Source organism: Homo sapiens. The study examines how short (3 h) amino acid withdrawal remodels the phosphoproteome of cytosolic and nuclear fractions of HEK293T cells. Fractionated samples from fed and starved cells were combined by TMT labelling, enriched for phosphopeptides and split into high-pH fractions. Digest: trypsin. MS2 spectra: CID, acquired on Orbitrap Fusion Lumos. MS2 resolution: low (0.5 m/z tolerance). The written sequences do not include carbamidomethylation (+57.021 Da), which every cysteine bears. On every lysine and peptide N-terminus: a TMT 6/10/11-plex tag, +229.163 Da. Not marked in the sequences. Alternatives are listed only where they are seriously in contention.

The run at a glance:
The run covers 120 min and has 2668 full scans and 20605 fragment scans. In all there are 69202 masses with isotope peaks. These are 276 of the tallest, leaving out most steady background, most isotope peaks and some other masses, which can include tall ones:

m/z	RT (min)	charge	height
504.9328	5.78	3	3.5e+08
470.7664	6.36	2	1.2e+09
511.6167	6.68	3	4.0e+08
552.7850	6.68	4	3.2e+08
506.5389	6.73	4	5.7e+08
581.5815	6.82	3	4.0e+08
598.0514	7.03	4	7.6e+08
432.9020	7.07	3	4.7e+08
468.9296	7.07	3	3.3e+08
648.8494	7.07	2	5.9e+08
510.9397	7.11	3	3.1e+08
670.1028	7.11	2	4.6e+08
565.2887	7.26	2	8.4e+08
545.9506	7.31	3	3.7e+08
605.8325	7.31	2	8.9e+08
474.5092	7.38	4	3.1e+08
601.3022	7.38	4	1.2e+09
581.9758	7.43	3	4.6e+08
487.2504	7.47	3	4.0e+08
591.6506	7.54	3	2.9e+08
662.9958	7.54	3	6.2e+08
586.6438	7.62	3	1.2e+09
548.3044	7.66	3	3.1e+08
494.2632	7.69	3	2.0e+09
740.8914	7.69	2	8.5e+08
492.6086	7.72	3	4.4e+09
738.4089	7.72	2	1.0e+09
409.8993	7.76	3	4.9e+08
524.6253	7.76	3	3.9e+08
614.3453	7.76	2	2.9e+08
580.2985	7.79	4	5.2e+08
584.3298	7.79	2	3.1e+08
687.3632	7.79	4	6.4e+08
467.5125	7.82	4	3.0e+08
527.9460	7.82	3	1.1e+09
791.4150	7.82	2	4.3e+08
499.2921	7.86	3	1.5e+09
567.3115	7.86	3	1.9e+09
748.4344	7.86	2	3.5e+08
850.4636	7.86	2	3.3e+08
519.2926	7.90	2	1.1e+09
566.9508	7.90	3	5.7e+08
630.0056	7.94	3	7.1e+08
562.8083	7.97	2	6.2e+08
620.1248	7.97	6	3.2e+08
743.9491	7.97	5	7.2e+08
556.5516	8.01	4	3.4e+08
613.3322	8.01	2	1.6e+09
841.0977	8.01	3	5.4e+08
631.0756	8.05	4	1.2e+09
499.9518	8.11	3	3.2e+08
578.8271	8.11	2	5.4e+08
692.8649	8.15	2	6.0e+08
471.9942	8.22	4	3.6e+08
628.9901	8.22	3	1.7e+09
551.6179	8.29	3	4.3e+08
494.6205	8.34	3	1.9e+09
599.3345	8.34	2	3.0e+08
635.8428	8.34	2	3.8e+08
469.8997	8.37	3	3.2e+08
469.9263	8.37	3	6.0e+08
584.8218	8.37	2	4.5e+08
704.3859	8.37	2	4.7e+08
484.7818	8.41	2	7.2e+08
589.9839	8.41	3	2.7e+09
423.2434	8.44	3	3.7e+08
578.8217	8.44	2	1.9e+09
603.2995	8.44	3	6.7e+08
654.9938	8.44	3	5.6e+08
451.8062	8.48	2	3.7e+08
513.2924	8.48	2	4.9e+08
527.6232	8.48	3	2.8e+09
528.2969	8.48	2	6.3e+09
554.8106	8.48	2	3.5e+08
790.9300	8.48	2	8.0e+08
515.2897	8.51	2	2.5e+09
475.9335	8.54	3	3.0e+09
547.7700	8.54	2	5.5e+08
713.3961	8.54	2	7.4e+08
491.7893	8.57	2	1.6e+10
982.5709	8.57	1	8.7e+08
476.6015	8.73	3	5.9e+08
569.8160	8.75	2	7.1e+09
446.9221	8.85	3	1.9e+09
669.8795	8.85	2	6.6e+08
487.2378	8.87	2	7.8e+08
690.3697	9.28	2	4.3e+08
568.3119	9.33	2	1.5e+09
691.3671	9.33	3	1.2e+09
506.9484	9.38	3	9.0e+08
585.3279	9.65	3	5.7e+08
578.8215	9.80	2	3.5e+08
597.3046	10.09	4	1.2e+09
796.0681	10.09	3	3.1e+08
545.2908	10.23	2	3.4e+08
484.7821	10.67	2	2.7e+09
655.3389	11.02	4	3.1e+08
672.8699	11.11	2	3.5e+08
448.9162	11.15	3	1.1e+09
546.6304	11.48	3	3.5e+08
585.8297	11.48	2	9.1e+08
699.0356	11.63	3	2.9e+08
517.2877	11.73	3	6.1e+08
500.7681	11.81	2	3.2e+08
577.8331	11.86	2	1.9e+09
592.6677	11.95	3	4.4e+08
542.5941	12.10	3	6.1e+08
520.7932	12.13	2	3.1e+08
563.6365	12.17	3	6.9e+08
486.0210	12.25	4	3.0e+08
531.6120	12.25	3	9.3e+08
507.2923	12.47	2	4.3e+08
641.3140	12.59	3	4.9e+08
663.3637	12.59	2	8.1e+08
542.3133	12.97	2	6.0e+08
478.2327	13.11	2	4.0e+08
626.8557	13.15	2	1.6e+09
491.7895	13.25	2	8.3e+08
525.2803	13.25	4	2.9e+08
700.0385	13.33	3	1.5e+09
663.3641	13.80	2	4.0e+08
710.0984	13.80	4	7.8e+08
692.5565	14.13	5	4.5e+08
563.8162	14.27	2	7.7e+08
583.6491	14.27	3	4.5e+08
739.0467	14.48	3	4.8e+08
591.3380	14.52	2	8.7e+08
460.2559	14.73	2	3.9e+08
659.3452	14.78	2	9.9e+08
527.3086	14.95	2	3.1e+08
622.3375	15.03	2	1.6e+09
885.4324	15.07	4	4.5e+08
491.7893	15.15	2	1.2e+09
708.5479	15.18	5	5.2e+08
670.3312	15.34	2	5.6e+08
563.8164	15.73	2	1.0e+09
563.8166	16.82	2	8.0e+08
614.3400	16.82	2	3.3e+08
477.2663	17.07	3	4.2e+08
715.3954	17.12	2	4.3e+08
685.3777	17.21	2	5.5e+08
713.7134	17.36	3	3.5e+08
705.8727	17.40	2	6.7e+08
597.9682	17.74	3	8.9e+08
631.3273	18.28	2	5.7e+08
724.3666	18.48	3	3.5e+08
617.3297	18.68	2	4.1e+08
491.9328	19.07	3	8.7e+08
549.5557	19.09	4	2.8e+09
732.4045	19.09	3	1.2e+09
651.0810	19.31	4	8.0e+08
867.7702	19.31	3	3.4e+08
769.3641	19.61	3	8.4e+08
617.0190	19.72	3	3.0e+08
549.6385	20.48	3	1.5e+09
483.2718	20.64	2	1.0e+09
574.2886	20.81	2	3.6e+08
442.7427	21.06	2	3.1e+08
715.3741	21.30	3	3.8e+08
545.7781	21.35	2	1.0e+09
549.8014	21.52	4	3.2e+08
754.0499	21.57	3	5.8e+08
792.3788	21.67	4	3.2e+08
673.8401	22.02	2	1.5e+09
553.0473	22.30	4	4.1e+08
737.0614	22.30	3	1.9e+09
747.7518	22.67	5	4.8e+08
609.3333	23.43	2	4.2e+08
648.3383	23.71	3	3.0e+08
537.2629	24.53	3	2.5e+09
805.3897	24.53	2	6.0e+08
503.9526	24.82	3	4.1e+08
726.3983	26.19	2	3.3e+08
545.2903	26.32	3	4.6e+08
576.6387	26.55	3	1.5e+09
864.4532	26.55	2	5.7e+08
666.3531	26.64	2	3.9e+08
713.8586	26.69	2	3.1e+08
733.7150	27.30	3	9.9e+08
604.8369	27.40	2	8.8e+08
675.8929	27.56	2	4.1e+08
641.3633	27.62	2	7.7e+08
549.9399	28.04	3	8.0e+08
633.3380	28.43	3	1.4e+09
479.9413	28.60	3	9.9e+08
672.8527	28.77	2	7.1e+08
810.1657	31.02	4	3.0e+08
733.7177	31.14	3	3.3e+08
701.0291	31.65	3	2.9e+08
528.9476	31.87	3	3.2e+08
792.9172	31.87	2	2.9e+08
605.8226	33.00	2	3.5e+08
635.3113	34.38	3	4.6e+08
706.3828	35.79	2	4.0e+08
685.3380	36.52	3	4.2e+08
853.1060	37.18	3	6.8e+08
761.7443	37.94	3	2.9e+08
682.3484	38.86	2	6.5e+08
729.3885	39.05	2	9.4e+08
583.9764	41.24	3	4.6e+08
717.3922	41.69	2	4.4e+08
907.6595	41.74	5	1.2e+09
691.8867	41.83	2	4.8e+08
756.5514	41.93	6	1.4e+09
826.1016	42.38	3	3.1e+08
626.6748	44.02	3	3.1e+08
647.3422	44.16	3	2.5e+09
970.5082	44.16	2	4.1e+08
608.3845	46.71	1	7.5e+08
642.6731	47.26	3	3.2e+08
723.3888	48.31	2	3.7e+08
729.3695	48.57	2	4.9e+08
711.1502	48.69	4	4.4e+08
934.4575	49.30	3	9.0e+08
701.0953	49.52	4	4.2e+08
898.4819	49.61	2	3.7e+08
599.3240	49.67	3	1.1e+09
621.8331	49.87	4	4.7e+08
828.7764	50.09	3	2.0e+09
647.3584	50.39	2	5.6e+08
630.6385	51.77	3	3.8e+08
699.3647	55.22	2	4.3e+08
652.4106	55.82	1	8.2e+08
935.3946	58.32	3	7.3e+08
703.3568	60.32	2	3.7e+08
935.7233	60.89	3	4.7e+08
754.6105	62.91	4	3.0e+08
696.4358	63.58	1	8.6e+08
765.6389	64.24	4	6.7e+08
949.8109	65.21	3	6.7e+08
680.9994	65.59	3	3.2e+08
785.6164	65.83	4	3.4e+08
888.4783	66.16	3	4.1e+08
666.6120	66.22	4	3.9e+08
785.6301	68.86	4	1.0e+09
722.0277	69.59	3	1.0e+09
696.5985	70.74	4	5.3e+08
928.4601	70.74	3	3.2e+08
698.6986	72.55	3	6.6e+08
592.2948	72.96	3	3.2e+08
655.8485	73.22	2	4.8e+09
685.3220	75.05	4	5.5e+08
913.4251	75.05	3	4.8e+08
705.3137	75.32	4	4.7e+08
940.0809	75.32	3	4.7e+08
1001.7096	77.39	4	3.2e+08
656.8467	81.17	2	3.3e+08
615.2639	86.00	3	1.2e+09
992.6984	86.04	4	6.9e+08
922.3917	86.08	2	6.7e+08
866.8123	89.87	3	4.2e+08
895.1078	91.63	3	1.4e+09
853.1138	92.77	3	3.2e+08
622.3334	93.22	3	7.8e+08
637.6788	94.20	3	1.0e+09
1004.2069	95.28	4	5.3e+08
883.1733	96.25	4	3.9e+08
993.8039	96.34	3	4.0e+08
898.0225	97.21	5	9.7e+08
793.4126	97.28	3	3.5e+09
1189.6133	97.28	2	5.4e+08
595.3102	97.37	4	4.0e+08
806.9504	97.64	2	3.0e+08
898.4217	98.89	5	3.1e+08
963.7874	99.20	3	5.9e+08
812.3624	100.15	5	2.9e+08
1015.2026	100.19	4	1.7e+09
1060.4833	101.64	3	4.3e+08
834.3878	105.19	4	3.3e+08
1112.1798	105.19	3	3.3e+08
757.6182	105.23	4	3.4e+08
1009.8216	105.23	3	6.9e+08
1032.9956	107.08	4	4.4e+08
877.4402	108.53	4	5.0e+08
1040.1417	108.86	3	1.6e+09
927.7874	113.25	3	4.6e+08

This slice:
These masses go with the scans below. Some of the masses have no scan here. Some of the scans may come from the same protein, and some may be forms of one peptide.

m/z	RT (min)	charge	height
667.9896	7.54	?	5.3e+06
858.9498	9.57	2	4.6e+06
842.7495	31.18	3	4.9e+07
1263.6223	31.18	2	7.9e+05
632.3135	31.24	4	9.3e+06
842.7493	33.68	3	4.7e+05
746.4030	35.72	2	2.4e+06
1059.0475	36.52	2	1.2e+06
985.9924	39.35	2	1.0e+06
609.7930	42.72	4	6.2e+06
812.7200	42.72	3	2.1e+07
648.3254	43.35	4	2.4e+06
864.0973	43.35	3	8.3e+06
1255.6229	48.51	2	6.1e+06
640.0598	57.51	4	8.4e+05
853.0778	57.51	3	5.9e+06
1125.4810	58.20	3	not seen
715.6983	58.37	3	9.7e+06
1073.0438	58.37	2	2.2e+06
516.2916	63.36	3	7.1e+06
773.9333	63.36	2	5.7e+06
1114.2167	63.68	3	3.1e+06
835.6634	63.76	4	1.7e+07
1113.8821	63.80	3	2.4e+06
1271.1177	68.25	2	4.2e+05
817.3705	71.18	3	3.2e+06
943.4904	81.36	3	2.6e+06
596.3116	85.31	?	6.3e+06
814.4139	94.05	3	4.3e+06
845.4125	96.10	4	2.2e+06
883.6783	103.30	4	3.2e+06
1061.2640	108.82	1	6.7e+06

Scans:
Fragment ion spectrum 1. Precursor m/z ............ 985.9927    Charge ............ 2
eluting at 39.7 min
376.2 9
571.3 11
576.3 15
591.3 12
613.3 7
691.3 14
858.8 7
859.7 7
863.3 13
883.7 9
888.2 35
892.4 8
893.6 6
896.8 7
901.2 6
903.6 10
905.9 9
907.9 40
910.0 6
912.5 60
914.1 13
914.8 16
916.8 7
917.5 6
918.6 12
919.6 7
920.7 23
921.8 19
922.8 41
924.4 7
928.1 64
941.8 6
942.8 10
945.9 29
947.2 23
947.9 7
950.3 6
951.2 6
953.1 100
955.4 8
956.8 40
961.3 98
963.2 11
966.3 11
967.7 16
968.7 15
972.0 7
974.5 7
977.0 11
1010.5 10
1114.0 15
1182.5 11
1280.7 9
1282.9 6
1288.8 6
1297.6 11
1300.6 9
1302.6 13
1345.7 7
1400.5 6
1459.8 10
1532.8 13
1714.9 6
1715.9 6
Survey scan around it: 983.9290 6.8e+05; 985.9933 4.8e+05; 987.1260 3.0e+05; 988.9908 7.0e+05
Peptide: AINGPTSAS(ph)GDDISK
Reliability: outside chance
Competing matches: AINGPTS(ph)ASGDDISK (outside chance); AINGPT(ph)SASGDDISK (outside chance)
Peak identities for the leading candidate: 376.2 -> y1, 576.3 -> y3, 691.3 -> y4, 863.3 -> y6, 1280.7 -> b11, 1288.8 -> y11-H3PO4, 1345.7 -> y12-H3PO4, 924.4 -> b8-NH3, 1010.5 -> b9-H3PO4, 1182.5 -> b11-H3PO4, 1297.6 -> b12-H3PO4, 977.0 -> precursor-H2O^2

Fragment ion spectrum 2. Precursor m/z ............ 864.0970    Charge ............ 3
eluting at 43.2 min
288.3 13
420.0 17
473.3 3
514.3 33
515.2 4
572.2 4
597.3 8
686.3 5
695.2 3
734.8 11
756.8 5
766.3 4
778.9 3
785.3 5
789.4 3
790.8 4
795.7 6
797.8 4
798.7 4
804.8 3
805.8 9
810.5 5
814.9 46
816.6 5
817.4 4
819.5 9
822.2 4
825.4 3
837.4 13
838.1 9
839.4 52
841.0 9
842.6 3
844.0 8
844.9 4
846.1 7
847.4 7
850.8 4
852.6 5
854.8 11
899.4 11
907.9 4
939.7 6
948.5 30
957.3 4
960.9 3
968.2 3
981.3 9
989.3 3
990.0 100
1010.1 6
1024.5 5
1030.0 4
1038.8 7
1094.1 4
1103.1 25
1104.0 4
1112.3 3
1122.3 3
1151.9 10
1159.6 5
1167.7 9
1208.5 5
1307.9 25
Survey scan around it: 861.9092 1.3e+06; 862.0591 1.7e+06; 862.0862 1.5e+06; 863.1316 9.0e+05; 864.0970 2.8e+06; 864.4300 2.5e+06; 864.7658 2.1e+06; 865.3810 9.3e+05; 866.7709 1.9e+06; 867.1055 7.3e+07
Peptide: GSVVNVNPTNTRPQSDT(ph)PEIR
Reliability: secure
Competing matches: none
Peak identities: 288.3 -> y2, 514.3 -> y4, 695.2 -> y5, 810.5 -> y6, 1010.1 -> y17^2, 473.3 -> b3, 686.3 -> b5, 899.4 -> b7, 734.8 -> b12^2, 847.4 -> b14^2, 948.5 -> b16^2, 1151.9 -> b19^2, 1208.5 -> b20^2, 1024.5 -> y9-H3PO4, 837.4 -> y14-H2O^2, 854.8 -> y15-H3PO4^2, 960.9 -> y17-H3PO4^2, 990.0 -> b17-H3PO4^2, 1103.1 -> b19-H3PO4^2, 1159.6 -> b20-H3PO4^2, 515.2 -> y4 M+1

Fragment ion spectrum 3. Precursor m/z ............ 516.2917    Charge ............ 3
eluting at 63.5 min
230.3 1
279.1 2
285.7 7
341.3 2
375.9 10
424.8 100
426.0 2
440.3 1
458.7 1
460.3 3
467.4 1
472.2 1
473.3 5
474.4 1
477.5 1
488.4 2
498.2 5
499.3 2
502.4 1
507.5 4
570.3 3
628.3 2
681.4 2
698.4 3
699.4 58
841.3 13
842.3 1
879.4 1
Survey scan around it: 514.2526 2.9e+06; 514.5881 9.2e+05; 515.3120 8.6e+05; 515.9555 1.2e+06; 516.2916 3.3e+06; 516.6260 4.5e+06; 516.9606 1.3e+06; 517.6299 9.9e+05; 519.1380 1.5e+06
Peptide: LADVAPT(ph)PPK
Reliability: secure
Competing matches: none
Peak identities: 473.3 -> y2, 570.3 -> y3, 285.7 -> y3^2, 424.8 -> y5^2, 460.3 -> y6^2, 628.3 -> b4, 699.4 -> b5, 375.9 -> y5-H3PO4^2, 681.4 -> b5-H2O, 879.4 -> b7-H3PO4, 474.4 -> y2 M+1

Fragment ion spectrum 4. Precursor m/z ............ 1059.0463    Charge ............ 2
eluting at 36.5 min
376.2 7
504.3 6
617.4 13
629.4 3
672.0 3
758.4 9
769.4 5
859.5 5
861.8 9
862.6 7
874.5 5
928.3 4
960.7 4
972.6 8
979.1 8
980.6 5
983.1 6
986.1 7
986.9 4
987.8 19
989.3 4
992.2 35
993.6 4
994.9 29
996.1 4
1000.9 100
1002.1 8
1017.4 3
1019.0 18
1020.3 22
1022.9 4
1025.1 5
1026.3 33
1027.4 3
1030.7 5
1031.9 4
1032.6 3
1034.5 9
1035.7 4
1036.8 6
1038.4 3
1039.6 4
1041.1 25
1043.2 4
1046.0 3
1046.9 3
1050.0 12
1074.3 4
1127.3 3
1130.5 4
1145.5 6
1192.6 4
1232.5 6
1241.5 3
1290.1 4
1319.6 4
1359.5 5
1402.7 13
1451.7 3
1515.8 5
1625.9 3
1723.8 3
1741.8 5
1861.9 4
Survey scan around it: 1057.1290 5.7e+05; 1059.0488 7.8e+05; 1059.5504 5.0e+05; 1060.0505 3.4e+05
Peptide: LTANETQSASST(ph)LQK
Reliability: probable
Competing matches: LTANETQSASS(ph)TLQK (outside chance)
Peak identities for the leading candidate: 376.2 -> y1, 504.3 -> y2, 617.4 -> y3, 1130.5 -> y8, 1359.5 -> y10, 629.4 -> b4, 758.4 -> b5, 859.5 -> b6, 1145.5 -> b9, 1232.5 -> b10, 1319.6 -> b11, 1741.8 -> b14, 874.5 -> y6-H3PO4, 1032.6 -> y8-H3PO4, 1241.5 -> y9-NH3, 1402.7 -> b12-H3PO4, 1515.8 -> b13-H3PO4, 1723.8 -> b14-H2O, 1050.0 -> precursor-H2O^2

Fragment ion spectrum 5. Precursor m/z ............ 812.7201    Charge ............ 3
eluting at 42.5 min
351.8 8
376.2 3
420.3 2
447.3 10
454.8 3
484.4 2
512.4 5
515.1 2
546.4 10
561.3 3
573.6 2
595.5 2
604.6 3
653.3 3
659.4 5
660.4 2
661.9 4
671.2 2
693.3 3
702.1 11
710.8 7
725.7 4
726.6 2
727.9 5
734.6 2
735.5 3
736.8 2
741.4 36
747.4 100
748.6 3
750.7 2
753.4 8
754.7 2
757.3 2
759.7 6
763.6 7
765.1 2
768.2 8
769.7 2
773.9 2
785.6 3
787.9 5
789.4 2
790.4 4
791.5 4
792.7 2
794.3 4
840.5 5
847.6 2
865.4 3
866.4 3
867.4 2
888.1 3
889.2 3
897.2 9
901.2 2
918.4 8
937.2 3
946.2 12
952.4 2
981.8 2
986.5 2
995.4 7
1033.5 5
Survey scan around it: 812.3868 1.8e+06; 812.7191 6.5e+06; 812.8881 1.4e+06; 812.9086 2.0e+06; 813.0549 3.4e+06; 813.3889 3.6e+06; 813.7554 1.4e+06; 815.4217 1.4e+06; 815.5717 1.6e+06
Peptide: KDHS(ph)DS(ph)DDQMLVAK
Reliability: secure
Competing matches: none
Peak identities: 376.2 -> y1, 447.3 -> y2, 546.4 -> y3, 659.4 -> y4, 790.4 -> y5, 918.4 -> y6, 1033.5 -> y7, 995.4 -> b12^2, 454.8 -> b4-H3PO4^2, 512.4 -> b5-H3PO4^2, 653.3 -> b7-H3PO4^2, 710.8 -> b8-H3PO4^2, 840.5 -> b10-H3PO4^2, 897.2 -> b11-H3PO4^2, 702.1 -> b7^2 or b2, 946.2 -> b11^2 or b12-H3PO4^2, 660.4 -> y4 M+1

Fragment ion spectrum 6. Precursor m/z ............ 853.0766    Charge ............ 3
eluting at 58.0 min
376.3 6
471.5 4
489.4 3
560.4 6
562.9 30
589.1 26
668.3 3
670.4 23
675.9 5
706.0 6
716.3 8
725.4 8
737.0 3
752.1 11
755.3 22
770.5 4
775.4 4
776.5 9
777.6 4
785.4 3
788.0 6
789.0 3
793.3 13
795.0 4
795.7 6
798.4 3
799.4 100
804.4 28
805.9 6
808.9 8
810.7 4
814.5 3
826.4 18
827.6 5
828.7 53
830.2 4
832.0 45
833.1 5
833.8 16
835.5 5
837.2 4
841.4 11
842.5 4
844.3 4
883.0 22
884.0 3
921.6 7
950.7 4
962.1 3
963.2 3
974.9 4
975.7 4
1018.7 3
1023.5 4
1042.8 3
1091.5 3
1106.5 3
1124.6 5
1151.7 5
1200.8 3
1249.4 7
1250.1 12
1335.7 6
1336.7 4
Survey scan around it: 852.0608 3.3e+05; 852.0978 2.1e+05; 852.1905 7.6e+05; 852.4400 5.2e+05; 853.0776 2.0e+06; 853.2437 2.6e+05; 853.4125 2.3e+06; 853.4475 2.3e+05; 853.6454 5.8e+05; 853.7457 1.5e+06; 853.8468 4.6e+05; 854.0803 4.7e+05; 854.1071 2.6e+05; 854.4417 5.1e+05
Peptide: DNTRPGANS(ph)PEM(ox)WSEAIK
Reliability: secure
Competing matches: none
Peak identities: 376.3 -> y1, 489.4 -> y2, 776.5 -> y5, 1335.7 -> y9, 668.3 -> y9^2, 752.1 -> y10^2, 808.9 -> y11^2, 844.3 -> y12^2, 921.6 -> y14^2, 798.4 -> b12^2, 1124.6 -> b9-H3PO4, 562.9 -> b9-H3PO4^2, 675.9 -> b11-H3PO4^2, 1042.8 -> b17-H3PO4^2, 777.6 -> y5 M+1, 1336.7 -> y9 M+1

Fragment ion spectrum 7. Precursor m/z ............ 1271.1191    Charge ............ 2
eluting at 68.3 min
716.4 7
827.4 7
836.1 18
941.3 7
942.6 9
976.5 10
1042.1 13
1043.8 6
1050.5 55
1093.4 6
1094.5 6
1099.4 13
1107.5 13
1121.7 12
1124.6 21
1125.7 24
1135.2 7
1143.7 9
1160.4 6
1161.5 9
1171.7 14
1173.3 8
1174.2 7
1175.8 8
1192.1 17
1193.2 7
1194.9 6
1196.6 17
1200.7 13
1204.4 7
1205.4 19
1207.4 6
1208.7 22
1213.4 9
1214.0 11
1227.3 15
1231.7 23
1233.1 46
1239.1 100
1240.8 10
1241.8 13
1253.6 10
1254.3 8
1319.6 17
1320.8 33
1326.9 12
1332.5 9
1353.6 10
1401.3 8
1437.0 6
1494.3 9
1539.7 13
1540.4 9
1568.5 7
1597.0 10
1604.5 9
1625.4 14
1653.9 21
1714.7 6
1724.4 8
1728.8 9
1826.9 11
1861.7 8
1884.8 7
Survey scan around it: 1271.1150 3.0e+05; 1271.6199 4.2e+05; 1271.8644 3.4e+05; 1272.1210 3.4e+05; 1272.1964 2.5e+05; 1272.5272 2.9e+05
Peptide: DNTRPGANS(ph)PEMWSEAIK
Reliability: favoured
Competing matches: DNTRPGANSPEMWS(ph)EAIK (outside chance)
Peak identities for the leading candidate: 1093.4 -> y7, 1728.8 -> y13, 1042.1 -> y16^2, 716.4 -> b4, 941.3 -> b7, 827.4 -> y12-H2O^2, 1050.5 -> y17-H3PO4^2, 1124.6 -> b9-H3PO4, 1204.4 -> b9-H2O, 942.6 -> b15-H3PO4^2 or y15-H3PO4^2, 1319.6 -> y9 or b10

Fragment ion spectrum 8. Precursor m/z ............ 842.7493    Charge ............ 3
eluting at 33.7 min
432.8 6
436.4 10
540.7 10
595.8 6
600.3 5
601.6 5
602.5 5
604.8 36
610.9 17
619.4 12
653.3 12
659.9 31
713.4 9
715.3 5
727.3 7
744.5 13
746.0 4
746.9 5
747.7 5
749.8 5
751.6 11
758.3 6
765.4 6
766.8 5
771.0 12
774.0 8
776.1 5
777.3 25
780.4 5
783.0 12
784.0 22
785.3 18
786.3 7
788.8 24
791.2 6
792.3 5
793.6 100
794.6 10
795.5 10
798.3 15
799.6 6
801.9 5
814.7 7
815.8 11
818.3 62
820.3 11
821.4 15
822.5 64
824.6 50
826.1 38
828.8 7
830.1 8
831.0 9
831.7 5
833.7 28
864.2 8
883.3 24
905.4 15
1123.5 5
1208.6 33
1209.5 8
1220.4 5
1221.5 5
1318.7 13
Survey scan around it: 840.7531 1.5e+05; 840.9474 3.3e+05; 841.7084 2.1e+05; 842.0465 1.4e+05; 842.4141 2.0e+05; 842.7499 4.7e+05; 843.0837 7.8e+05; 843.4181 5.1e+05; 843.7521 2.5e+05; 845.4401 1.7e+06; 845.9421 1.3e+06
Peptide: LQQQHSEQPPLQPS(ph)PVM(ox)TR
Reliability: secure
Competing matches: none
Peak identities: 619.4 -> y5, 883.3 -> y7, 1318.7 -> y11, 659.9 -> y11^2, 788.8 -> y13^2, 727.3 -> b4, 432.8 -> b5^2, 540.7 -> b7^2, 1208.6 -> b8, 604.8 -> b8^2, 653.3 -> b9^2, 758.3 -> b11^2, 822.5 -> b12^2, 785.3 -> y7-H3PO4, 1123.5 -> y10-H3PO4, 783.0 -> y14-H3PO4^2, 905.4 -> b14-H3PO4^2, 610.9 -> y11-H3PO4^2 or y16-H3PO4^3, 1209.5 -> b8 M+1

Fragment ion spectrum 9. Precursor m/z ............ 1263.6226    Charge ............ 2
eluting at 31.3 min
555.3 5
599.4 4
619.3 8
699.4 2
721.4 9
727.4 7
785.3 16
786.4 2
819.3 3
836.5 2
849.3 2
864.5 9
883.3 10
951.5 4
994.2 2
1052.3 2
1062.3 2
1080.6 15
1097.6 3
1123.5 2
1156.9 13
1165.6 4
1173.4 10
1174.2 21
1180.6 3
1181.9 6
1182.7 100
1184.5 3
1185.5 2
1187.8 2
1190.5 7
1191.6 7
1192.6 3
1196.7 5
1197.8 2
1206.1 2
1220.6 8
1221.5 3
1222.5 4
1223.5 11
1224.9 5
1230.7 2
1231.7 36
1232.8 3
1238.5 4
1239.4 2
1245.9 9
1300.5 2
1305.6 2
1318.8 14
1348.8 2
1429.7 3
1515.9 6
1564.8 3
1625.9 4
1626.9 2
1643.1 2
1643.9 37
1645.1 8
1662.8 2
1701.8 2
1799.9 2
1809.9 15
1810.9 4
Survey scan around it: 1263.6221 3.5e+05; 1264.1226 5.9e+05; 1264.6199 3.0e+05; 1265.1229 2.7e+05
The same neutral mass as scan 8, at another charge, but 2 min earlier. Recurring here: scan 8's b4, y5, y7 and y11.
Peptide: LQQQHSEQPPLQPS(ph)PVM(ox)TR
Reliability: probable
Competing matches: none
Peak identities: 619.3 -> y5, 883.3 -> y7, 1318.8 -> y11, 599.4 -> b3, 727.4 -> b4, 864.5 -> b5, 951.5 -> b6, 1080.6 -> b7, 1305.6 -> b9, 1515.9 -> b11, 1643.9 -> b12, 785.3 -> y7-H3PO4, 1123.5 -> y10-H3PO4, 1220.6 -> y11-H3PO4, 1300.5 -> y11-H2O, 1348.8 -> y12-H3PO4, 1429.7 -> y12-NH3, 1564.8 -> y14-H3PO4, 1701.8 -> y15-H3PO4, 1190.5 -> b8-H2O, 1625.9 -> b12-H2O, 1809.9 -> b14-H3PO4, 1180.6 -> a8, 1645.1 -> b12 M+1, 1810.9 -> b14-H3PO4 M+1

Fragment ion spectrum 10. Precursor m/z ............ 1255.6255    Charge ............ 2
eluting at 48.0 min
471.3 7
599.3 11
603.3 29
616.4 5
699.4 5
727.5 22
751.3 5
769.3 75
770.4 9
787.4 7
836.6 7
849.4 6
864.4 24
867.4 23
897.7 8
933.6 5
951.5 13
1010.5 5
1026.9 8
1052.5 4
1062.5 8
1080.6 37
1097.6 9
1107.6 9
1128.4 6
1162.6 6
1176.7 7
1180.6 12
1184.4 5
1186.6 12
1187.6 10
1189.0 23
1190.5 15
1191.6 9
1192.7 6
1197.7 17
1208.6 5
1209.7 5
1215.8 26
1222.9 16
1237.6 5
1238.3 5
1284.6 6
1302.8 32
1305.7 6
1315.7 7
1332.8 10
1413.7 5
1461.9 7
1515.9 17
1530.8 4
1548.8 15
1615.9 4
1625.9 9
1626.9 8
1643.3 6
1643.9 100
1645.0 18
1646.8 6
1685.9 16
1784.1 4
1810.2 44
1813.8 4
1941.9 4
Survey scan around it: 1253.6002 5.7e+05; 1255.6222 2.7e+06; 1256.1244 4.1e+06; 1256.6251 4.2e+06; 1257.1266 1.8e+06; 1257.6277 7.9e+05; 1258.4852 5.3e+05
Compared with scan 8, this peptide measures about 15.99 Da lighter. The peaks in common include scan 8's b4 and b8. Shifted by that mass: that scan's y7 to 867.4, y11 to 1302.8.
Peptide: LQQQHSEQPPLQPS(ph)PVMTR
Reliability: secure
Competing matches: none
Peak identities: 770.4 -> y6, 867.4 -> y7, 1302.8 -> y11, 1646.8 -> y14, 471.3 -> b2, 599.3 -> b3, 727.5 -> b4, 864.4 -> b5, 951.5 -> b6, 1080.6 -> b7, 1208.6 -> b8, 1305.7 -> b9, 1515.9 -> b11, 1643.9 -> b12, 769.3 -> y7-H3PO4, 849.4 -> y7-H2O, 1010.5 -> y9-H3PO4, 1107.6 -> y10-H3PO4, 1284.6 -> y11-H2O, 1332.8 -> y12-H3PO4, 1413.7 -> y12-NH3, 1461.9 -> y13-H3PO4, 1548.8 -> y14-H3PO4, 1685.9 -> y15-H3PO4, 1813.8 -> y16-H3PO4, 1941.9 -> y17-H3PO4, 933.6 -> b6-H2O, 1062.5 -> b7-H2O, 1190.5 -> b8-H2O, 1625.9 -> b12-H2O, 699.4 -> a4, 836.6 -> a5, 1180.6 -> a8, 1615.9 -> a12, 603.3 -> y5 or y10^2, 1209.7 -> b8 M+1, 1645.0 -> b12 M+1

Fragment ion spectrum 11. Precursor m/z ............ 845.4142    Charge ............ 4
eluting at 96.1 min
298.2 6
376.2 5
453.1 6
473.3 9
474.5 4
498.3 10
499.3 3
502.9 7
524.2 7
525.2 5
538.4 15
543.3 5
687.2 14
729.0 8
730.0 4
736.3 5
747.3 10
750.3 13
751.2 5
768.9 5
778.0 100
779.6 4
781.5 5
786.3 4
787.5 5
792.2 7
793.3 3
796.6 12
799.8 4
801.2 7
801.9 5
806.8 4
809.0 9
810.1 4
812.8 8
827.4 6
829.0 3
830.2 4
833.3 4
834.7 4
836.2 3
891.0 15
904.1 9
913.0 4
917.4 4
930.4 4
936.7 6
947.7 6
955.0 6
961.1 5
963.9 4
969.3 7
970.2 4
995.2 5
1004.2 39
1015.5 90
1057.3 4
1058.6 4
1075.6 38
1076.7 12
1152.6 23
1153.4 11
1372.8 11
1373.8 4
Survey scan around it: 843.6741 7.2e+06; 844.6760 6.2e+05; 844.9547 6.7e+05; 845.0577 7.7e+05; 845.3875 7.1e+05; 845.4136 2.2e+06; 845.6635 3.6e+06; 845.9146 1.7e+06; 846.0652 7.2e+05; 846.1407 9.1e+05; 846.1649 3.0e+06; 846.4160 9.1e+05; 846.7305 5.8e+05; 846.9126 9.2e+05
Peptide: VLTPPPLGAPEAPEPEPPPADDS(ph)PAEPEPR
Reliability: probable
Competing matches: none
Peak identities: 498.3 -> y4, 778.0 -> y14^2, 891.0 -> y16^2, 1004.2 -> y18^2, 1152.6 -> y21^2, 543.3 -> b3, 947.7 -> b7, 1075.6 -> b9, 538.4 -> b9^2, 1372.8 -> b12, 687.2 -> b12^2, 913.0 -> b16^2, 955.0 -> y18-H3PO4^2, 904.1 -> b16-H2O^2, 499.3 -> y4 M+1, 1076.7 -> b9 M+1, 1373.8 -> b12 M+1

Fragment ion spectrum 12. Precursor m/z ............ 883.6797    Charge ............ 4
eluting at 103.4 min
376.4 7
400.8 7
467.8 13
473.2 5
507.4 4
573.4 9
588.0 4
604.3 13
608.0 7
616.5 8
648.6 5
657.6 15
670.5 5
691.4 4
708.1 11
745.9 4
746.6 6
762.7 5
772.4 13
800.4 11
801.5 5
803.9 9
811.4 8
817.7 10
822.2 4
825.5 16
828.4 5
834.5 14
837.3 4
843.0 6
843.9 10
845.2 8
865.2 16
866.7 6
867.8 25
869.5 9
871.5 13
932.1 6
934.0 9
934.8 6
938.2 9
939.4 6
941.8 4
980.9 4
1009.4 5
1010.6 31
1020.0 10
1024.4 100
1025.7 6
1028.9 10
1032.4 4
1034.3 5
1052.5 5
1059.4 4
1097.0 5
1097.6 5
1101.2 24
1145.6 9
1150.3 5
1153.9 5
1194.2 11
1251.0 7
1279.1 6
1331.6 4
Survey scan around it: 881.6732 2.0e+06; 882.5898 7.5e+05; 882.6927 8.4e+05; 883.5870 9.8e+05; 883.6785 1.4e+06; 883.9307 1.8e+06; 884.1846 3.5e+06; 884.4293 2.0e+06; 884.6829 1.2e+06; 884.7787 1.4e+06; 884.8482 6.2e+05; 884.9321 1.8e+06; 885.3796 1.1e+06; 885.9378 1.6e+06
Peptide: STSVPAPYISVT(ph)PDASPNVFEEPESNMK
Reliability: uncertain
Competing matches: STSVPAPYISVTPDAS(ph)PNVFEEPESNMK (outside chance); STSVPAPYIS(ph)VTPDASPNVFEEPESNMK (outside chance)
Peak identities for the leading candidate: 507.4 -> y2, 837.3 -> y5, 467.8 -> y6^2, 670.5 -> y9^2, 825.5 -> y12^2, 1010.6 -> y16^2, 1101.2 -> y17^2, 1194.2 -> y19^2, 604.3 -> b4, 772.4 -> b6, 869.5 -> b7, 1032.4 -> b8, 1145.6 -> b9, 573.4 -> b9^2, 1097.0 -> b19^2, 691.4 -> y4-NH3

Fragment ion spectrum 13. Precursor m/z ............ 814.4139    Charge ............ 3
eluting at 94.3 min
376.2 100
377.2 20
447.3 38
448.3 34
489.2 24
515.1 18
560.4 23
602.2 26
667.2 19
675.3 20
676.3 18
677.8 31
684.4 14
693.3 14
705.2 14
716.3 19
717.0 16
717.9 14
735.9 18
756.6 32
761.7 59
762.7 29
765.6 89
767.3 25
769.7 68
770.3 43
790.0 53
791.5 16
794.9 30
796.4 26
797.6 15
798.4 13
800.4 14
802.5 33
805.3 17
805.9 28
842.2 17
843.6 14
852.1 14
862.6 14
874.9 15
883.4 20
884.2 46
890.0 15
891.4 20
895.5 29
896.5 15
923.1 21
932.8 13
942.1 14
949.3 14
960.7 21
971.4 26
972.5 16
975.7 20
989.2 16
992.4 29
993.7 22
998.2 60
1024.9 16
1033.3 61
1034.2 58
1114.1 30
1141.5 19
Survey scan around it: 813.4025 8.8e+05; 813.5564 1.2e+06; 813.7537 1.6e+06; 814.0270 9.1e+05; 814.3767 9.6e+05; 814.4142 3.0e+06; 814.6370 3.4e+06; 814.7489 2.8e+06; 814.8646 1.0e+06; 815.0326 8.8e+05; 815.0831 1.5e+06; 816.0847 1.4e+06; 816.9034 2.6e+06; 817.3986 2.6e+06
Peptide: SMPPSLETS(ph)PITDTDLAK
Reliability: favoured
Competing matches: SMPPSLET(ph)SPITDTDLAK (outside chance)
Peak identities for the leading candidate: 376.2 -> y1, 447.3 -> y2, 560.4 -> y3, 675.3 -> y4, 891.4 -> y6, 992.4 -> y7, 735.9 -> y11^2, 800.4 -> y12^2, 971.4 -> b7, 884.2 -> b14^2, 998.2 -> b16^2, 1033.3 -> b17^2, 949.3 -> y15^2 or b16-H3PO4^2, 377.2 -> y1 M+1, 972.5 -> b7 M+1

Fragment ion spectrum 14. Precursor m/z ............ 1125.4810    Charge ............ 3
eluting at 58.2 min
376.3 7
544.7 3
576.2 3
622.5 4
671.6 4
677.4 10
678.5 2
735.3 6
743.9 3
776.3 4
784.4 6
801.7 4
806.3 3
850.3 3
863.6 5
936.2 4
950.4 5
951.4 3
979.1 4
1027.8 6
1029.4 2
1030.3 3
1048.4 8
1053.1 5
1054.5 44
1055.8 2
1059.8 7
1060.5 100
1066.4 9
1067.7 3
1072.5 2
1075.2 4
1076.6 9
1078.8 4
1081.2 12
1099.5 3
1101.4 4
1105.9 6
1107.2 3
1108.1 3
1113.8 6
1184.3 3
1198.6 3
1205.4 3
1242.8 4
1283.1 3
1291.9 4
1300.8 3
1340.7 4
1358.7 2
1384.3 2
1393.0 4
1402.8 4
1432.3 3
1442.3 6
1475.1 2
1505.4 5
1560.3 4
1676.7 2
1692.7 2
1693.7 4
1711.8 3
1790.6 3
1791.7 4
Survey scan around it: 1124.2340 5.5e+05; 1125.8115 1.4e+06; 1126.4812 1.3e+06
Peptide: VNFSEEGET(ph)EEDDQDSS(ph)HSSVTTVK
Reliability: outside chance
Competing matches: VNFSEEGET(ph)EEDDQDS(ph)SHSSVTTVK (outside chance); VNFS(ph)EEGETEEDDQDSS(ph)HSSVTTVK (outside chance); VNFS(ph)EEGETEEDDQDS(ph)SHSSVTTVK (outside chance)
Peak identities for the leading candidate: 376.3 -> y1, 863.6 -> y6, 850.3 -> y13^2, 1393.0 -> y22^2, 806.3 -> b5, 1790.6 -> b13, 1060.5 -> b16^2, 622.5 -> y10-H3PO4^2, 1358.7 -> y11-H3PO4, 743.9 -> y12-H3PO4^2, 1692.7 -> b13-H3PO4, 677.4 -> y4 or b4, 1791.7 -> b13 M+1

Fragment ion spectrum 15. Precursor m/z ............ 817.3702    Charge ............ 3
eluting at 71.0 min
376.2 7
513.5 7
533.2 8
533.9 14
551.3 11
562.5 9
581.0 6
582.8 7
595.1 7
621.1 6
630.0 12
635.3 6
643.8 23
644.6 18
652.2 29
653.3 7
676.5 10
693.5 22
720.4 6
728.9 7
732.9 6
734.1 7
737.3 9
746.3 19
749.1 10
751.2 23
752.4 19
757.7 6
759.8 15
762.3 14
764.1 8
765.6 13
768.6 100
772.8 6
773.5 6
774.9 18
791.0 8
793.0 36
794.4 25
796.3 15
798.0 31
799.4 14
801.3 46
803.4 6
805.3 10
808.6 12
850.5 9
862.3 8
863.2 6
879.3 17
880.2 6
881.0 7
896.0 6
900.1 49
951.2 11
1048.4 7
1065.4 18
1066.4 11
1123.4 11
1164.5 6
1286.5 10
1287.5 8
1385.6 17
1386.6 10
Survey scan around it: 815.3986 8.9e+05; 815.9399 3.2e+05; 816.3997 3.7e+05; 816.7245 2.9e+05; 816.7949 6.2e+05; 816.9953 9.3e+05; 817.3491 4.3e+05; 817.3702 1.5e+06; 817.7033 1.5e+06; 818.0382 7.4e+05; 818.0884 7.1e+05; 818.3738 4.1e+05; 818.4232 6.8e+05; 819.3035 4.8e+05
Peptide: QIANS(ph)QDGYVWQVTDM(ox)NR
Reliability: secure
Competing matches: none
Peak identities: 551.3 -> y4, 652.2 -> y5, 751.2 -> y6, 376.2 -> y6^2, 879.3 -> y7, 1065.4 -> y8, 1164.5 -> y9, 582.8 -> y9^2, 1123.4 -> b8, 1286.5 -> b9, 643.8 -> b9^2, 1385.6 -> b10, 693.5 -> b10^2, 850.5 -> b12^2, 900.1 -> b13^2, 862.3 -> y7-NH3, 737.3 -> b11-H3PO4^2, 801.3 -> b12-H3PO4^2, 805.3 -> b5-H2O or y13-H2O^2, 653.3 -> y5 M+1, 863.2 -> y7-NH3 M+1, 880.2 -> y7 M+1, 1287.5 -> b9 M+1, 1386.6 -> b10 M+1

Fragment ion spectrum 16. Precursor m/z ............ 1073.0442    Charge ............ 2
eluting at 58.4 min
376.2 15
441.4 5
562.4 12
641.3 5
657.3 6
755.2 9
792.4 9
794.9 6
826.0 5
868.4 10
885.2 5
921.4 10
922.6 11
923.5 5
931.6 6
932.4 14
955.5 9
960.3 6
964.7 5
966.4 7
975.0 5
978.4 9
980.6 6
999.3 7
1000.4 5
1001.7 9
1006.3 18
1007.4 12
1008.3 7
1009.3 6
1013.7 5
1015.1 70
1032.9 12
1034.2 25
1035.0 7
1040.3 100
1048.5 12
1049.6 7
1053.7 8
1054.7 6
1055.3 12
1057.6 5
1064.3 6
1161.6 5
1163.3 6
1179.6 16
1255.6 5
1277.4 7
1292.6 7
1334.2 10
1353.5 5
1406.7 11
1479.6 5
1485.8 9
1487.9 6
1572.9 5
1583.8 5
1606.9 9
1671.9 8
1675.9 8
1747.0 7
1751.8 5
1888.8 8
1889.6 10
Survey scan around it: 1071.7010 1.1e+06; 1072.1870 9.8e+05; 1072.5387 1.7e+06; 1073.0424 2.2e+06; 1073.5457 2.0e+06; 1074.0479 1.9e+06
Peptide: AAS(ph)SLNLSNGETESVK
Reliability: favoured
Competing matches: AASS(ph)LNLSNGETESVK (outside chance)
Peak identities for the leading candidate: 376.2 -> y1, 562.4 -> y3, 792.4 -> y5, 921.4 -> y6, 978.4 -> y7, 1179.6 -> y9, 1292.6 -> y10, 1406.7 -> y11, 1606.9 -> y13, 966.4 -> b7, 1053.7 -> b8, 1353.5 -> b11, 1583.8 -> b13, 1161.6 -> y9-H2O, 794.9 -> y13-H2O^2, 1675.9 -> y14-H3PO4, 1747.0 -> y15-H3PO4, 441.4 -> b3-H3PO4, 641.3 -> b5-H3PO4, 755.2 -> b6-H3PO4, 868.4 -> b7-H3PO4, 955.5 -> b8-H3PO4, 1255.6 -> b11-H3PO4, 1485.8 -> b13-H3PO4, 1572.9 -> b14-H3PO4, 1671.9 -> b15-H3PO4, 1751.8 -> b15-H2O, 1054.7 -> b8 M+1

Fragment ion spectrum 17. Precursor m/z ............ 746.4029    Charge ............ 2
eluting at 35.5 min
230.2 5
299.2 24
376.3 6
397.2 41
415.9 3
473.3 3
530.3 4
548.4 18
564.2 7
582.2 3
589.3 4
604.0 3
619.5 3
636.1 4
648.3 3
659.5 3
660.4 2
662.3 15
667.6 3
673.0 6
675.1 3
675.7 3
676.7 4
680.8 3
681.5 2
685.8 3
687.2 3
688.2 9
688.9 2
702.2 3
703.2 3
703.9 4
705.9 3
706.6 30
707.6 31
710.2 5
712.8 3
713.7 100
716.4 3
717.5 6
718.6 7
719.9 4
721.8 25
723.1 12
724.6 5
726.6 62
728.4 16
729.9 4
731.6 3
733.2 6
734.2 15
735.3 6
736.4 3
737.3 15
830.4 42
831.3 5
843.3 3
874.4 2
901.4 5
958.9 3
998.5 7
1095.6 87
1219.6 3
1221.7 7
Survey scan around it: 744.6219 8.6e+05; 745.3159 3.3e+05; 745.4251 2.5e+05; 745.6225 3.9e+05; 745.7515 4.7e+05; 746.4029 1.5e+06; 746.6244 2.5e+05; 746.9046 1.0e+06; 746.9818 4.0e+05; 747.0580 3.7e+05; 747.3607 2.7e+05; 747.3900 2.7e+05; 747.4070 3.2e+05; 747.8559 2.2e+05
Peptide: S(ph)PPAPPPYK
Reliability: secure
Competing matches: none
Peak identities: 376.3 -> y1, 830.4 -> y5, 415.9 -> y5^2, 901.4 -> y6, 998.5 -> y7, 1095.6 -> y8, 548.4 -> y8^2, 397.2 -> b1, 662.3 -> b4, 716.4 -> y4-NH3, 564.2 -> b4-H3PO4, 737.3 -> precursor-H2O^2, 831.3 -> y5 M+1

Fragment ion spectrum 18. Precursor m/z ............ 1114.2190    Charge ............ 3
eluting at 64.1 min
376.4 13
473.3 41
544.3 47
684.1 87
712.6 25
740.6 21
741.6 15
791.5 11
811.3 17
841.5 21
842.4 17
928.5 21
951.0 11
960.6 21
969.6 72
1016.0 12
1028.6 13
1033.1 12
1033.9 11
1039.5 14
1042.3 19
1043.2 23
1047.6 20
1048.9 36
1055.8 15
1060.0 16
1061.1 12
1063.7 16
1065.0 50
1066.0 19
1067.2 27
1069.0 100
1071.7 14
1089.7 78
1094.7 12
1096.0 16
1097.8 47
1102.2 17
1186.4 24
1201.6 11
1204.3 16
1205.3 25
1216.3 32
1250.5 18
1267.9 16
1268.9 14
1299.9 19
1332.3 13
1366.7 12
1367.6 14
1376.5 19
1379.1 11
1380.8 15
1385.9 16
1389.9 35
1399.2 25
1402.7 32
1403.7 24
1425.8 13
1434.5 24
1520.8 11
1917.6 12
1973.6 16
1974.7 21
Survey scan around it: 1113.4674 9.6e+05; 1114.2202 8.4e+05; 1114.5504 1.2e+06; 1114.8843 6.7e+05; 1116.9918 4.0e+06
Peptide: AGPEGTS(ph)PPTPTPSTATGGPPEDSPTVAPK as its M+1 isotope
Reliability: favoured
Competing matches: AGPEGT(ph)SPPTPTPSTATGGPPEDSPTVAPK as its M+1 isotope (outside chance)
Peak identities for the leading candidate: 473.3 -> y2, 544.3 -> y3, 841.5 -> y6, 928.5 -> y7, 1366.7 -> y11, 684.1 -> y11^2, 712.6 -> y12^2, 791.5 -> y14^2, 969.6 -> y18^2, 1069.0 -> y20^2, 1216.3 -> y23^2, 1379.1 -> y26^2, 1402.7 -> b12, 960.6 -> y18-H2O^2, 811.3 -> b7-H3PO4, 1389.9 -> b27-H2O^2, 1060.0 -> y20-NH3^2 or y20-H2O^2, 1250.5 -> b24^2 or y24-H3PO4^2, 1299.9 -> y24^2 or b26-H3PO4^2, 1403.7 -> b12 M+1

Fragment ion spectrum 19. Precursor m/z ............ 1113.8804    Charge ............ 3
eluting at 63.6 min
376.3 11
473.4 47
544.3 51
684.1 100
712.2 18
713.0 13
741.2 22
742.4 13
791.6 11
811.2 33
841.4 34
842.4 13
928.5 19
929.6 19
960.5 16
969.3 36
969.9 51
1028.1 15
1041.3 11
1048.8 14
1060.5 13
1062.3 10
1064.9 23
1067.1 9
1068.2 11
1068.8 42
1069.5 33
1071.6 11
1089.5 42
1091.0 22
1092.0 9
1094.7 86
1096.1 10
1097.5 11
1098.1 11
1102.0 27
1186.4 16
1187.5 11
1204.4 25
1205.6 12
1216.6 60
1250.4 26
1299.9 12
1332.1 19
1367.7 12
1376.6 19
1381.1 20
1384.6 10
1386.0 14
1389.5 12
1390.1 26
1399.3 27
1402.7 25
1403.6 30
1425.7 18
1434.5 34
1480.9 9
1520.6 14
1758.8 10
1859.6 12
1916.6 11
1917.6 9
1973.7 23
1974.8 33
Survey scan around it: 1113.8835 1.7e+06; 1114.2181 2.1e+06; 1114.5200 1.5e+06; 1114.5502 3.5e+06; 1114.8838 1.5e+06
Peptide: AGPEGTS(ph)PPTPTPSTATGGPPEDSPTVAPK
Reliability: probable
Competing matches: none
Peak identities: 376.3 -> y1, 473.4 -> y2, 544.3 -> y3, 841.4 -> y6, 928.5 -> y7, 684.1 -> y11^2, 712.2 -> y12^2, 1480.9 -> y13, 791.6 -> y14^2, 969.9 -> y18^2, 1068.8 -> y20^2, 1216.6 -> y23^2, 1299.9 -> y24^2, 1520.6 -> y29^2, 1204.4 -> b10, 1402.7 -> b12, 1758.8 -> b16, 1859.6 -> b17, 1916.6 -> b18, 1973.7 -> b19, 1434.5 -> b28^2, 960.5 -> y18-H2O^2, 811.2 -> b7-H3PO4, 1186.4 -> b10-H2O, 1384.6 -> b12-H2O, 1389.5 -> b27-H2O^2, 1250.4 -> b24^2 or y24-H3PO4^2, 842.4 -> y6 M+1, 1187.5 -> b10-H2O M+1, 1205.6 -> b10 M+1, 1917.6 -> b18 M+1, 1974.8 -> b19 M+1

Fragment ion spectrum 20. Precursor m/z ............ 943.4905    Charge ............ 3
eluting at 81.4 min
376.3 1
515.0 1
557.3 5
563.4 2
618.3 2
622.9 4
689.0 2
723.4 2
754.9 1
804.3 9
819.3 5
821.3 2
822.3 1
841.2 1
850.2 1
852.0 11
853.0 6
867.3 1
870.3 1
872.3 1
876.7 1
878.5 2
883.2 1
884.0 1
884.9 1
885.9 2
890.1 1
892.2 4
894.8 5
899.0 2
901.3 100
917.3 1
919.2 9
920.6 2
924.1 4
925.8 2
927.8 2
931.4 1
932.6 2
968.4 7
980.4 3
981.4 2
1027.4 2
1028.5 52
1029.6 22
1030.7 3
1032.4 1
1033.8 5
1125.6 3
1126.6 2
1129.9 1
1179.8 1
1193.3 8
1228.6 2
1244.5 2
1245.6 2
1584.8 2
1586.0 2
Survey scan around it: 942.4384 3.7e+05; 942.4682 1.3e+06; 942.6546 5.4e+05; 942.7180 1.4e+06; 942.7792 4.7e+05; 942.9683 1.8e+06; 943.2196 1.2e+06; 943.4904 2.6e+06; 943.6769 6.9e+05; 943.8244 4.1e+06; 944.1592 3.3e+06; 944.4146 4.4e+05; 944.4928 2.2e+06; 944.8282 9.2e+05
Peptide: ELPPPPPAPPPPPAPS(ph)PPPAPATSSR
Reliability: probable
Competing matches: none
Peak identities: 980.4 -> y10, 1244.5 -> y12, 622.9 -> y12^2, 804.3 -> y16^2, 901.3 -> y18^2, 1033.8 -> y21^2, 1028.5 -> b8, 1125.6 -> b9, 563.4 -> b9^2, 1584.8 -> b14, 852.0 -> y18-H3PO4^2, 981.4 -> y10 M+1, 1029.6 -> b8 M+1, 1126.6 -> b9 M+1, 1245.6 -> y12 M+1, 1586.0 -> b14 M+1

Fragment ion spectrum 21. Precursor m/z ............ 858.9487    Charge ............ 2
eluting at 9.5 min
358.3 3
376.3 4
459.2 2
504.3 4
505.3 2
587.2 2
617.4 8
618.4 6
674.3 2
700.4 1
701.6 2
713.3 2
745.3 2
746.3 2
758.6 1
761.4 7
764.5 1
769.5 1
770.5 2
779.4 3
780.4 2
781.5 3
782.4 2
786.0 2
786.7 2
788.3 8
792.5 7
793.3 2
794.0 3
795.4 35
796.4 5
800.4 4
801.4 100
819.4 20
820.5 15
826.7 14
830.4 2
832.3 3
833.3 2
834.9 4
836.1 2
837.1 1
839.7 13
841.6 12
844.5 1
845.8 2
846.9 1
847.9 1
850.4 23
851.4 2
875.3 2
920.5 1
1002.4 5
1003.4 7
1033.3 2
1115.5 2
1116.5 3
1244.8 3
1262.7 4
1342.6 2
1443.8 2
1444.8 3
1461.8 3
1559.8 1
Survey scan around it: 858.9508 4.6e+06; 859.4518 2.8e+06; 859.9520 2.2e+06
Peptide: QTQSASST(ph)LQK
Reliability: favoured
Competing matches: QTQSASS(ph)TLQK (outside chance)
Peak identities for the leading candidate: 376.3 -> y1, 504.3 -> y2, 617.4 -> y3, 587.2 -> b3, 745.3 -> b5, 832.3 -> b6, 700.4 -> y4-H3PO4, 781.5 -> y4-NH3, 1342.6 -> y10-NH3, 1002.4 -> b8-H3PO4, 1115.5 -> b9-H3PO4, 505.3 -> y2 M+1

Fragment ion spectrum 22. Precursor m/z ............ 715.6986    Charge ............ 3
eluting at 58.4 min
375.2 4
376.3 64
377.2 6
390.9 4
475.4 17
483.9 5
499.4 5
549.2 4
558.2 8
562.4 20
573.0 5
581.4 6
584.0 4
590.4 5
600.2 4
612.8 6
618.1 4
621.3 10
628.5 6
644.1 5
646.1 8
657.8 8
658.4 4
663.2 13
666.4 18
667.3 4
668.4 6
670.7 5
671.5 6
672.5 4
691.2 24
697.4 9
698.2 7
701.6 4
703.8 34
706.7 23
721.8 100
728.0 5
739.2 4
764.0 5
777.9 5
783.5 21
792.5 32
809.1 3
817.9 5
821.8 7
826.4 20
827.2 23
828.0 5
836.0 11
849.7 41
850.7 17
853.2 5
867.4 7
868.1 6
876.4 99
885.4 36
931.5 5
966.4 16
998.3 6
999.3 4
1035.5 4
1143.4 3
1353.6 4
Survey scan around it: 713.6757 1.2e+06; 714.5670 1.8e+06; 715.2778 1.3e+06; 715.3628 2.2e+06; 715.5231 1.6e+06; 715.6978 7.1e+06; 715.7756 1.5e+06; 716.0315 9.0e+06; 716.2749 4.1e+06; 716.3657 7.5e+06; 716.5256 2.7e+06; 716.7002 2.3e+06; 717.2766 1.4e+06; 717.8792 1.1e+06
Peptide: AAS(ph)SLNLSNGETESVK
Reliability: uncertain
Competing matches: AASS(ph)LNLSNGETESVK (uncertain)
Peak identities for the leading candidate: 376.3 -> y1, 475.4 -> y2, 562.4 -> y3, 691.2 -> y4, 792.5 -> y5, 590.4 -> y9^2, 703.8 -> y11^2, 739.2 -> b5, 966.4 -> b7, 612.8 -> b10^2, 1353.6 -> b11, 728.0 -> b12^2, 836.0 -> b14^2, 885.4 -> b15^2, 1035.5 -> b8-H2O, 628.5 -> b11-H3PO4^2, 668.4 -> b11-H2O^2, 783.5 -> b13-H2O^2, 876.4 -> b15-H2O^2, 377.2 -> y1 M+1

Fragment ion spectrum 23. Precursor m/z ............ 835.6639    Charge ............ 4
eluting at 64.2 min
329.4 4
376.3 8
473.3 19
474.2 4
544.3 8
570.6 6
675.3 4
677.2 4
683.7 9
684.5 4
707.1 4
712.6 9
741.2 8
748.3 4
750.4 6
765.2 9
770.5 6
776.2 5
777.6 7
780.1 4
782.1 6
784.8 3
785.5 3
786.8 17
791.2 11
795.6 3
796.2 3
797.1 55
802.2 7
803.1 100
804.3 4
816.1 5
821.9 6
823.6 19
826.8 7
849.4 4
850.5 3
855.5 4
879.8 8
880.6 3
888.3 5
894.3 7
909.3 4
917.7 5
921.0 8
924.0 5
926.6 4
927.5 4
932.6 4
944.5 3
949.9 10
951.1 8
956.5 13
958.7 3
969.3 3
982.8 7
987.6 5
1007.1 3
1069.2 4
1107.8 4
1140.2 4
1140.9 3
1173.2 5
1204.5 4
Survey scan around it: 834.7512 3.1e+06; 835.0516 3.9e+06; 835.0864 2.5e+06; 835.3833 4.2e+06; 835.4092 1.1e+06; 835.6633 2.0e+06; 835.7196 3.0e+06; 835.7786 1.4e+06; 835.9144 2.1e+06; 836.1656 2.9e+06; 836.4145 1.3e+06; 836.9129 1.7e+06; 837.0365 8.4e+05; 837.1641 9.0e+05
Peptide: AGPEGTS(ph)PPTPTPSTATGGPPEDSPTVAPK
Reliability: uncertain
Competing matches: AGPEGTSPPT(ph)PTPSTATGGPPEDSPTVAPK (outside chance); AGPEGT(ph)SPPTPTPSTATGGPPEDSPTVAPK (outside chance); AGPEGTSPPTPT(ph)PSTATGGPPEDSPTVAPK (outside chance)
Peak identities for the leading candidate: 376.3 -> y1, 473.3 -> y2, 544.3 -> y3, 683.7 -> y11^2, 712.6 -> y12^2, 791.2 -> y14^2, 921.0 -> y17^2, 909.3 -> b7, 1204.5 -> b10, 879.8 -> b16^2, 823.6 -> y6-H2O, 949.9 -> b18-H2O^2, 474.2 -> y2 M+1

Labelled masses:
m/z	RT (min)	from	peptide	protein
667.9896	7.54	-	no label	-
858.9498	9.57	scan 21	QTQSASST(ph)LQK (site uncertain)	MAP4K4
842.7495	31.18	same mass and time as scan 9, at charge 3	LQQQHSEQPPLQPS(ph)PVM(ox)TR	TOR1AIP1
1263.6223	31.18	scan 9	LQQQHSEQPPLQPS(ph)PVM(ox)TR	TOR1AIP1
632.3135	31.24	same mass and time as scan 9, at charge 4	LQQQHSEQPPLQPS(ph)PVM(ox)TR	TOR1AIP1
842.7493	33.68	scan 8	LQQQHSEQPPLQPS(ph)PVM(ox)TR	TOR1AIP1
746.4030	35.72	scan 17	S(ph)PPAPPPYK	KMT2B
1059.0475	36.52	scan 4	LTANETQSASST(ph)LQK (site uncertain)	a variant or close relative of MAP4K4
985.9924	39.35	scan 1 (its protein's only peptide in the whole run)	AINGPTSAS(ph)GDDISK (site uncertain)	FXR1 (rests on one peptide)
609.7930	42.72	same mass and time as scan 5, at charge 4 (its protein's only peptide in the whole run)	KDHS(ph)DS(ph)DDQMLVAK	GPATCH2 (rests on one peptide)
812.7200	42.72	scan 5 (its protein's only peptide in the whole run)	KDHS(ph)DS(ph)DDQMLVAK	GPATCH2 (rests on one peptide)
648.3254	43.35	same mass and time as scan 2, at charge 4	GSVVNVNPTNTRPQSDT(ph)PEIR	MAP4K4
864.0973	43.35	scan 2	GSVVNVNPTNTRPQSDT(ph)PEIR	MAP4K4
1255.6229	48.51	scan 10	LQQQHSEQPPLQPS(ph)PVMTR	TOR1AIP1
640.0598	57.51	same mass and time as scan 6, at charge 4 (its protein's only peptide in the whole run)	DNTRPGANS(ph)PEM(ox)WSEAIK	DDX1 (rests on one peptide)
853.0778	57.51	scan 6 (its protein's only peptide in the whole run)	DNTRPGANS(ph)PEM(ox)WSEAIK	DDX1 (rests on one peptide)
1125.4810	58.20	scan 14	VNFSEEGET(ph)EEDDQDSS(ph)HSSVTTVK (site uncertain)	TOR1AIP1
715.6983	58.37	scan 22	AAS(ph)SLNLSNGETESVK (site uncertain)	MAP4K4
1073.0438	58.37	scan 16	AAS(ph)SLNLSNGETESVK (site uncertain)	MAP4K4
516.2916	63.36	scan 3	LADVAPT(ph)PPK	KMT2B
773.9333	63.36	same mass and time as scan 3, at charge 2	LADVAPT(ph)PPK	KMT2B
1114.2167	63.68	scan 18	AGPEGTS(ph)PPTPTPSTATGGPPEDSPTVAPK as its M+1 isotope (site uncertain)	KMT2B
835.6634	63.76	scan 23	AGPEGTS(ph)PPTPTPSTATGGPPEDSPTVAPK (site uncertain)	KMT2B
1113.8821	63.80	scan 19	AGPEGTS(ph)PPTPTPSTATGGPPEDSPTVAPK	KMT2B
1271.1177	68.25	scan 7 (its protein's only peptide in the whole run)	DNTRPGANS(ph)PEMWSEAIK (site uncertain)	DDX1 (rests on one peptide)
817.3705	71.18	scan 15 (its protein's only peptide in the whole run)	QIANS(ph)QDGYVWQVTDM(ox)NR	RO60 (rests on one peptide)
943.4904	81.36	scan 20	ELPPPPPAPPPPPAPS(ph)PPPAPATSSR	KMT2B
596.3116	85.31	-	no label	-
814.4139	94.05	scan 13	SMPPSLETS(ph)PITDTDLAK (site uncertain)	MYCBP2
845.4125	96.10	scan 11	VLTPPPLGAPEAPEPEPPPADDS(ph)PAEPEPR	KMT2B
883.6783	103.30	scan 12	STSVPAPYISVT(ph)PDASPNVFEEPESNMK (site uncertain)	MYCBP2
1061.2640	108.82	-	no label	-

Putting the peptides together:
- Scans 2, 4, 16, 21 and 22: 4 peptides of Mitogen-activated protein kinase kinase kinase kinase 4 (MAP4K4, O95819) or of its close relatives.
- Scans 3, 11, 17, 18, 19, 20 and 23: 5 peptides of Histone-lysine N-methyltransferase 2B (KMT2B, Q9UMN6). These scans cover residues 166-175, 487-516, 617-642, 665-694 and 2288-2296 of its 2715 residues.
- Scans 8, 9, 10 and 14: 2 peptides of Torsin-1A-interacting protein 1 (TOR1AIP1, Q5JTV8). These scans cover residues 130-148 and 212-236 of its 583 residues.
- Scans 12 and 13: 2 peptides of E3 ubiquitin-protein ligase MYCBP2 (MYCBP2, O75592). These scans cover residues 3424-3469 of its 4678 residues.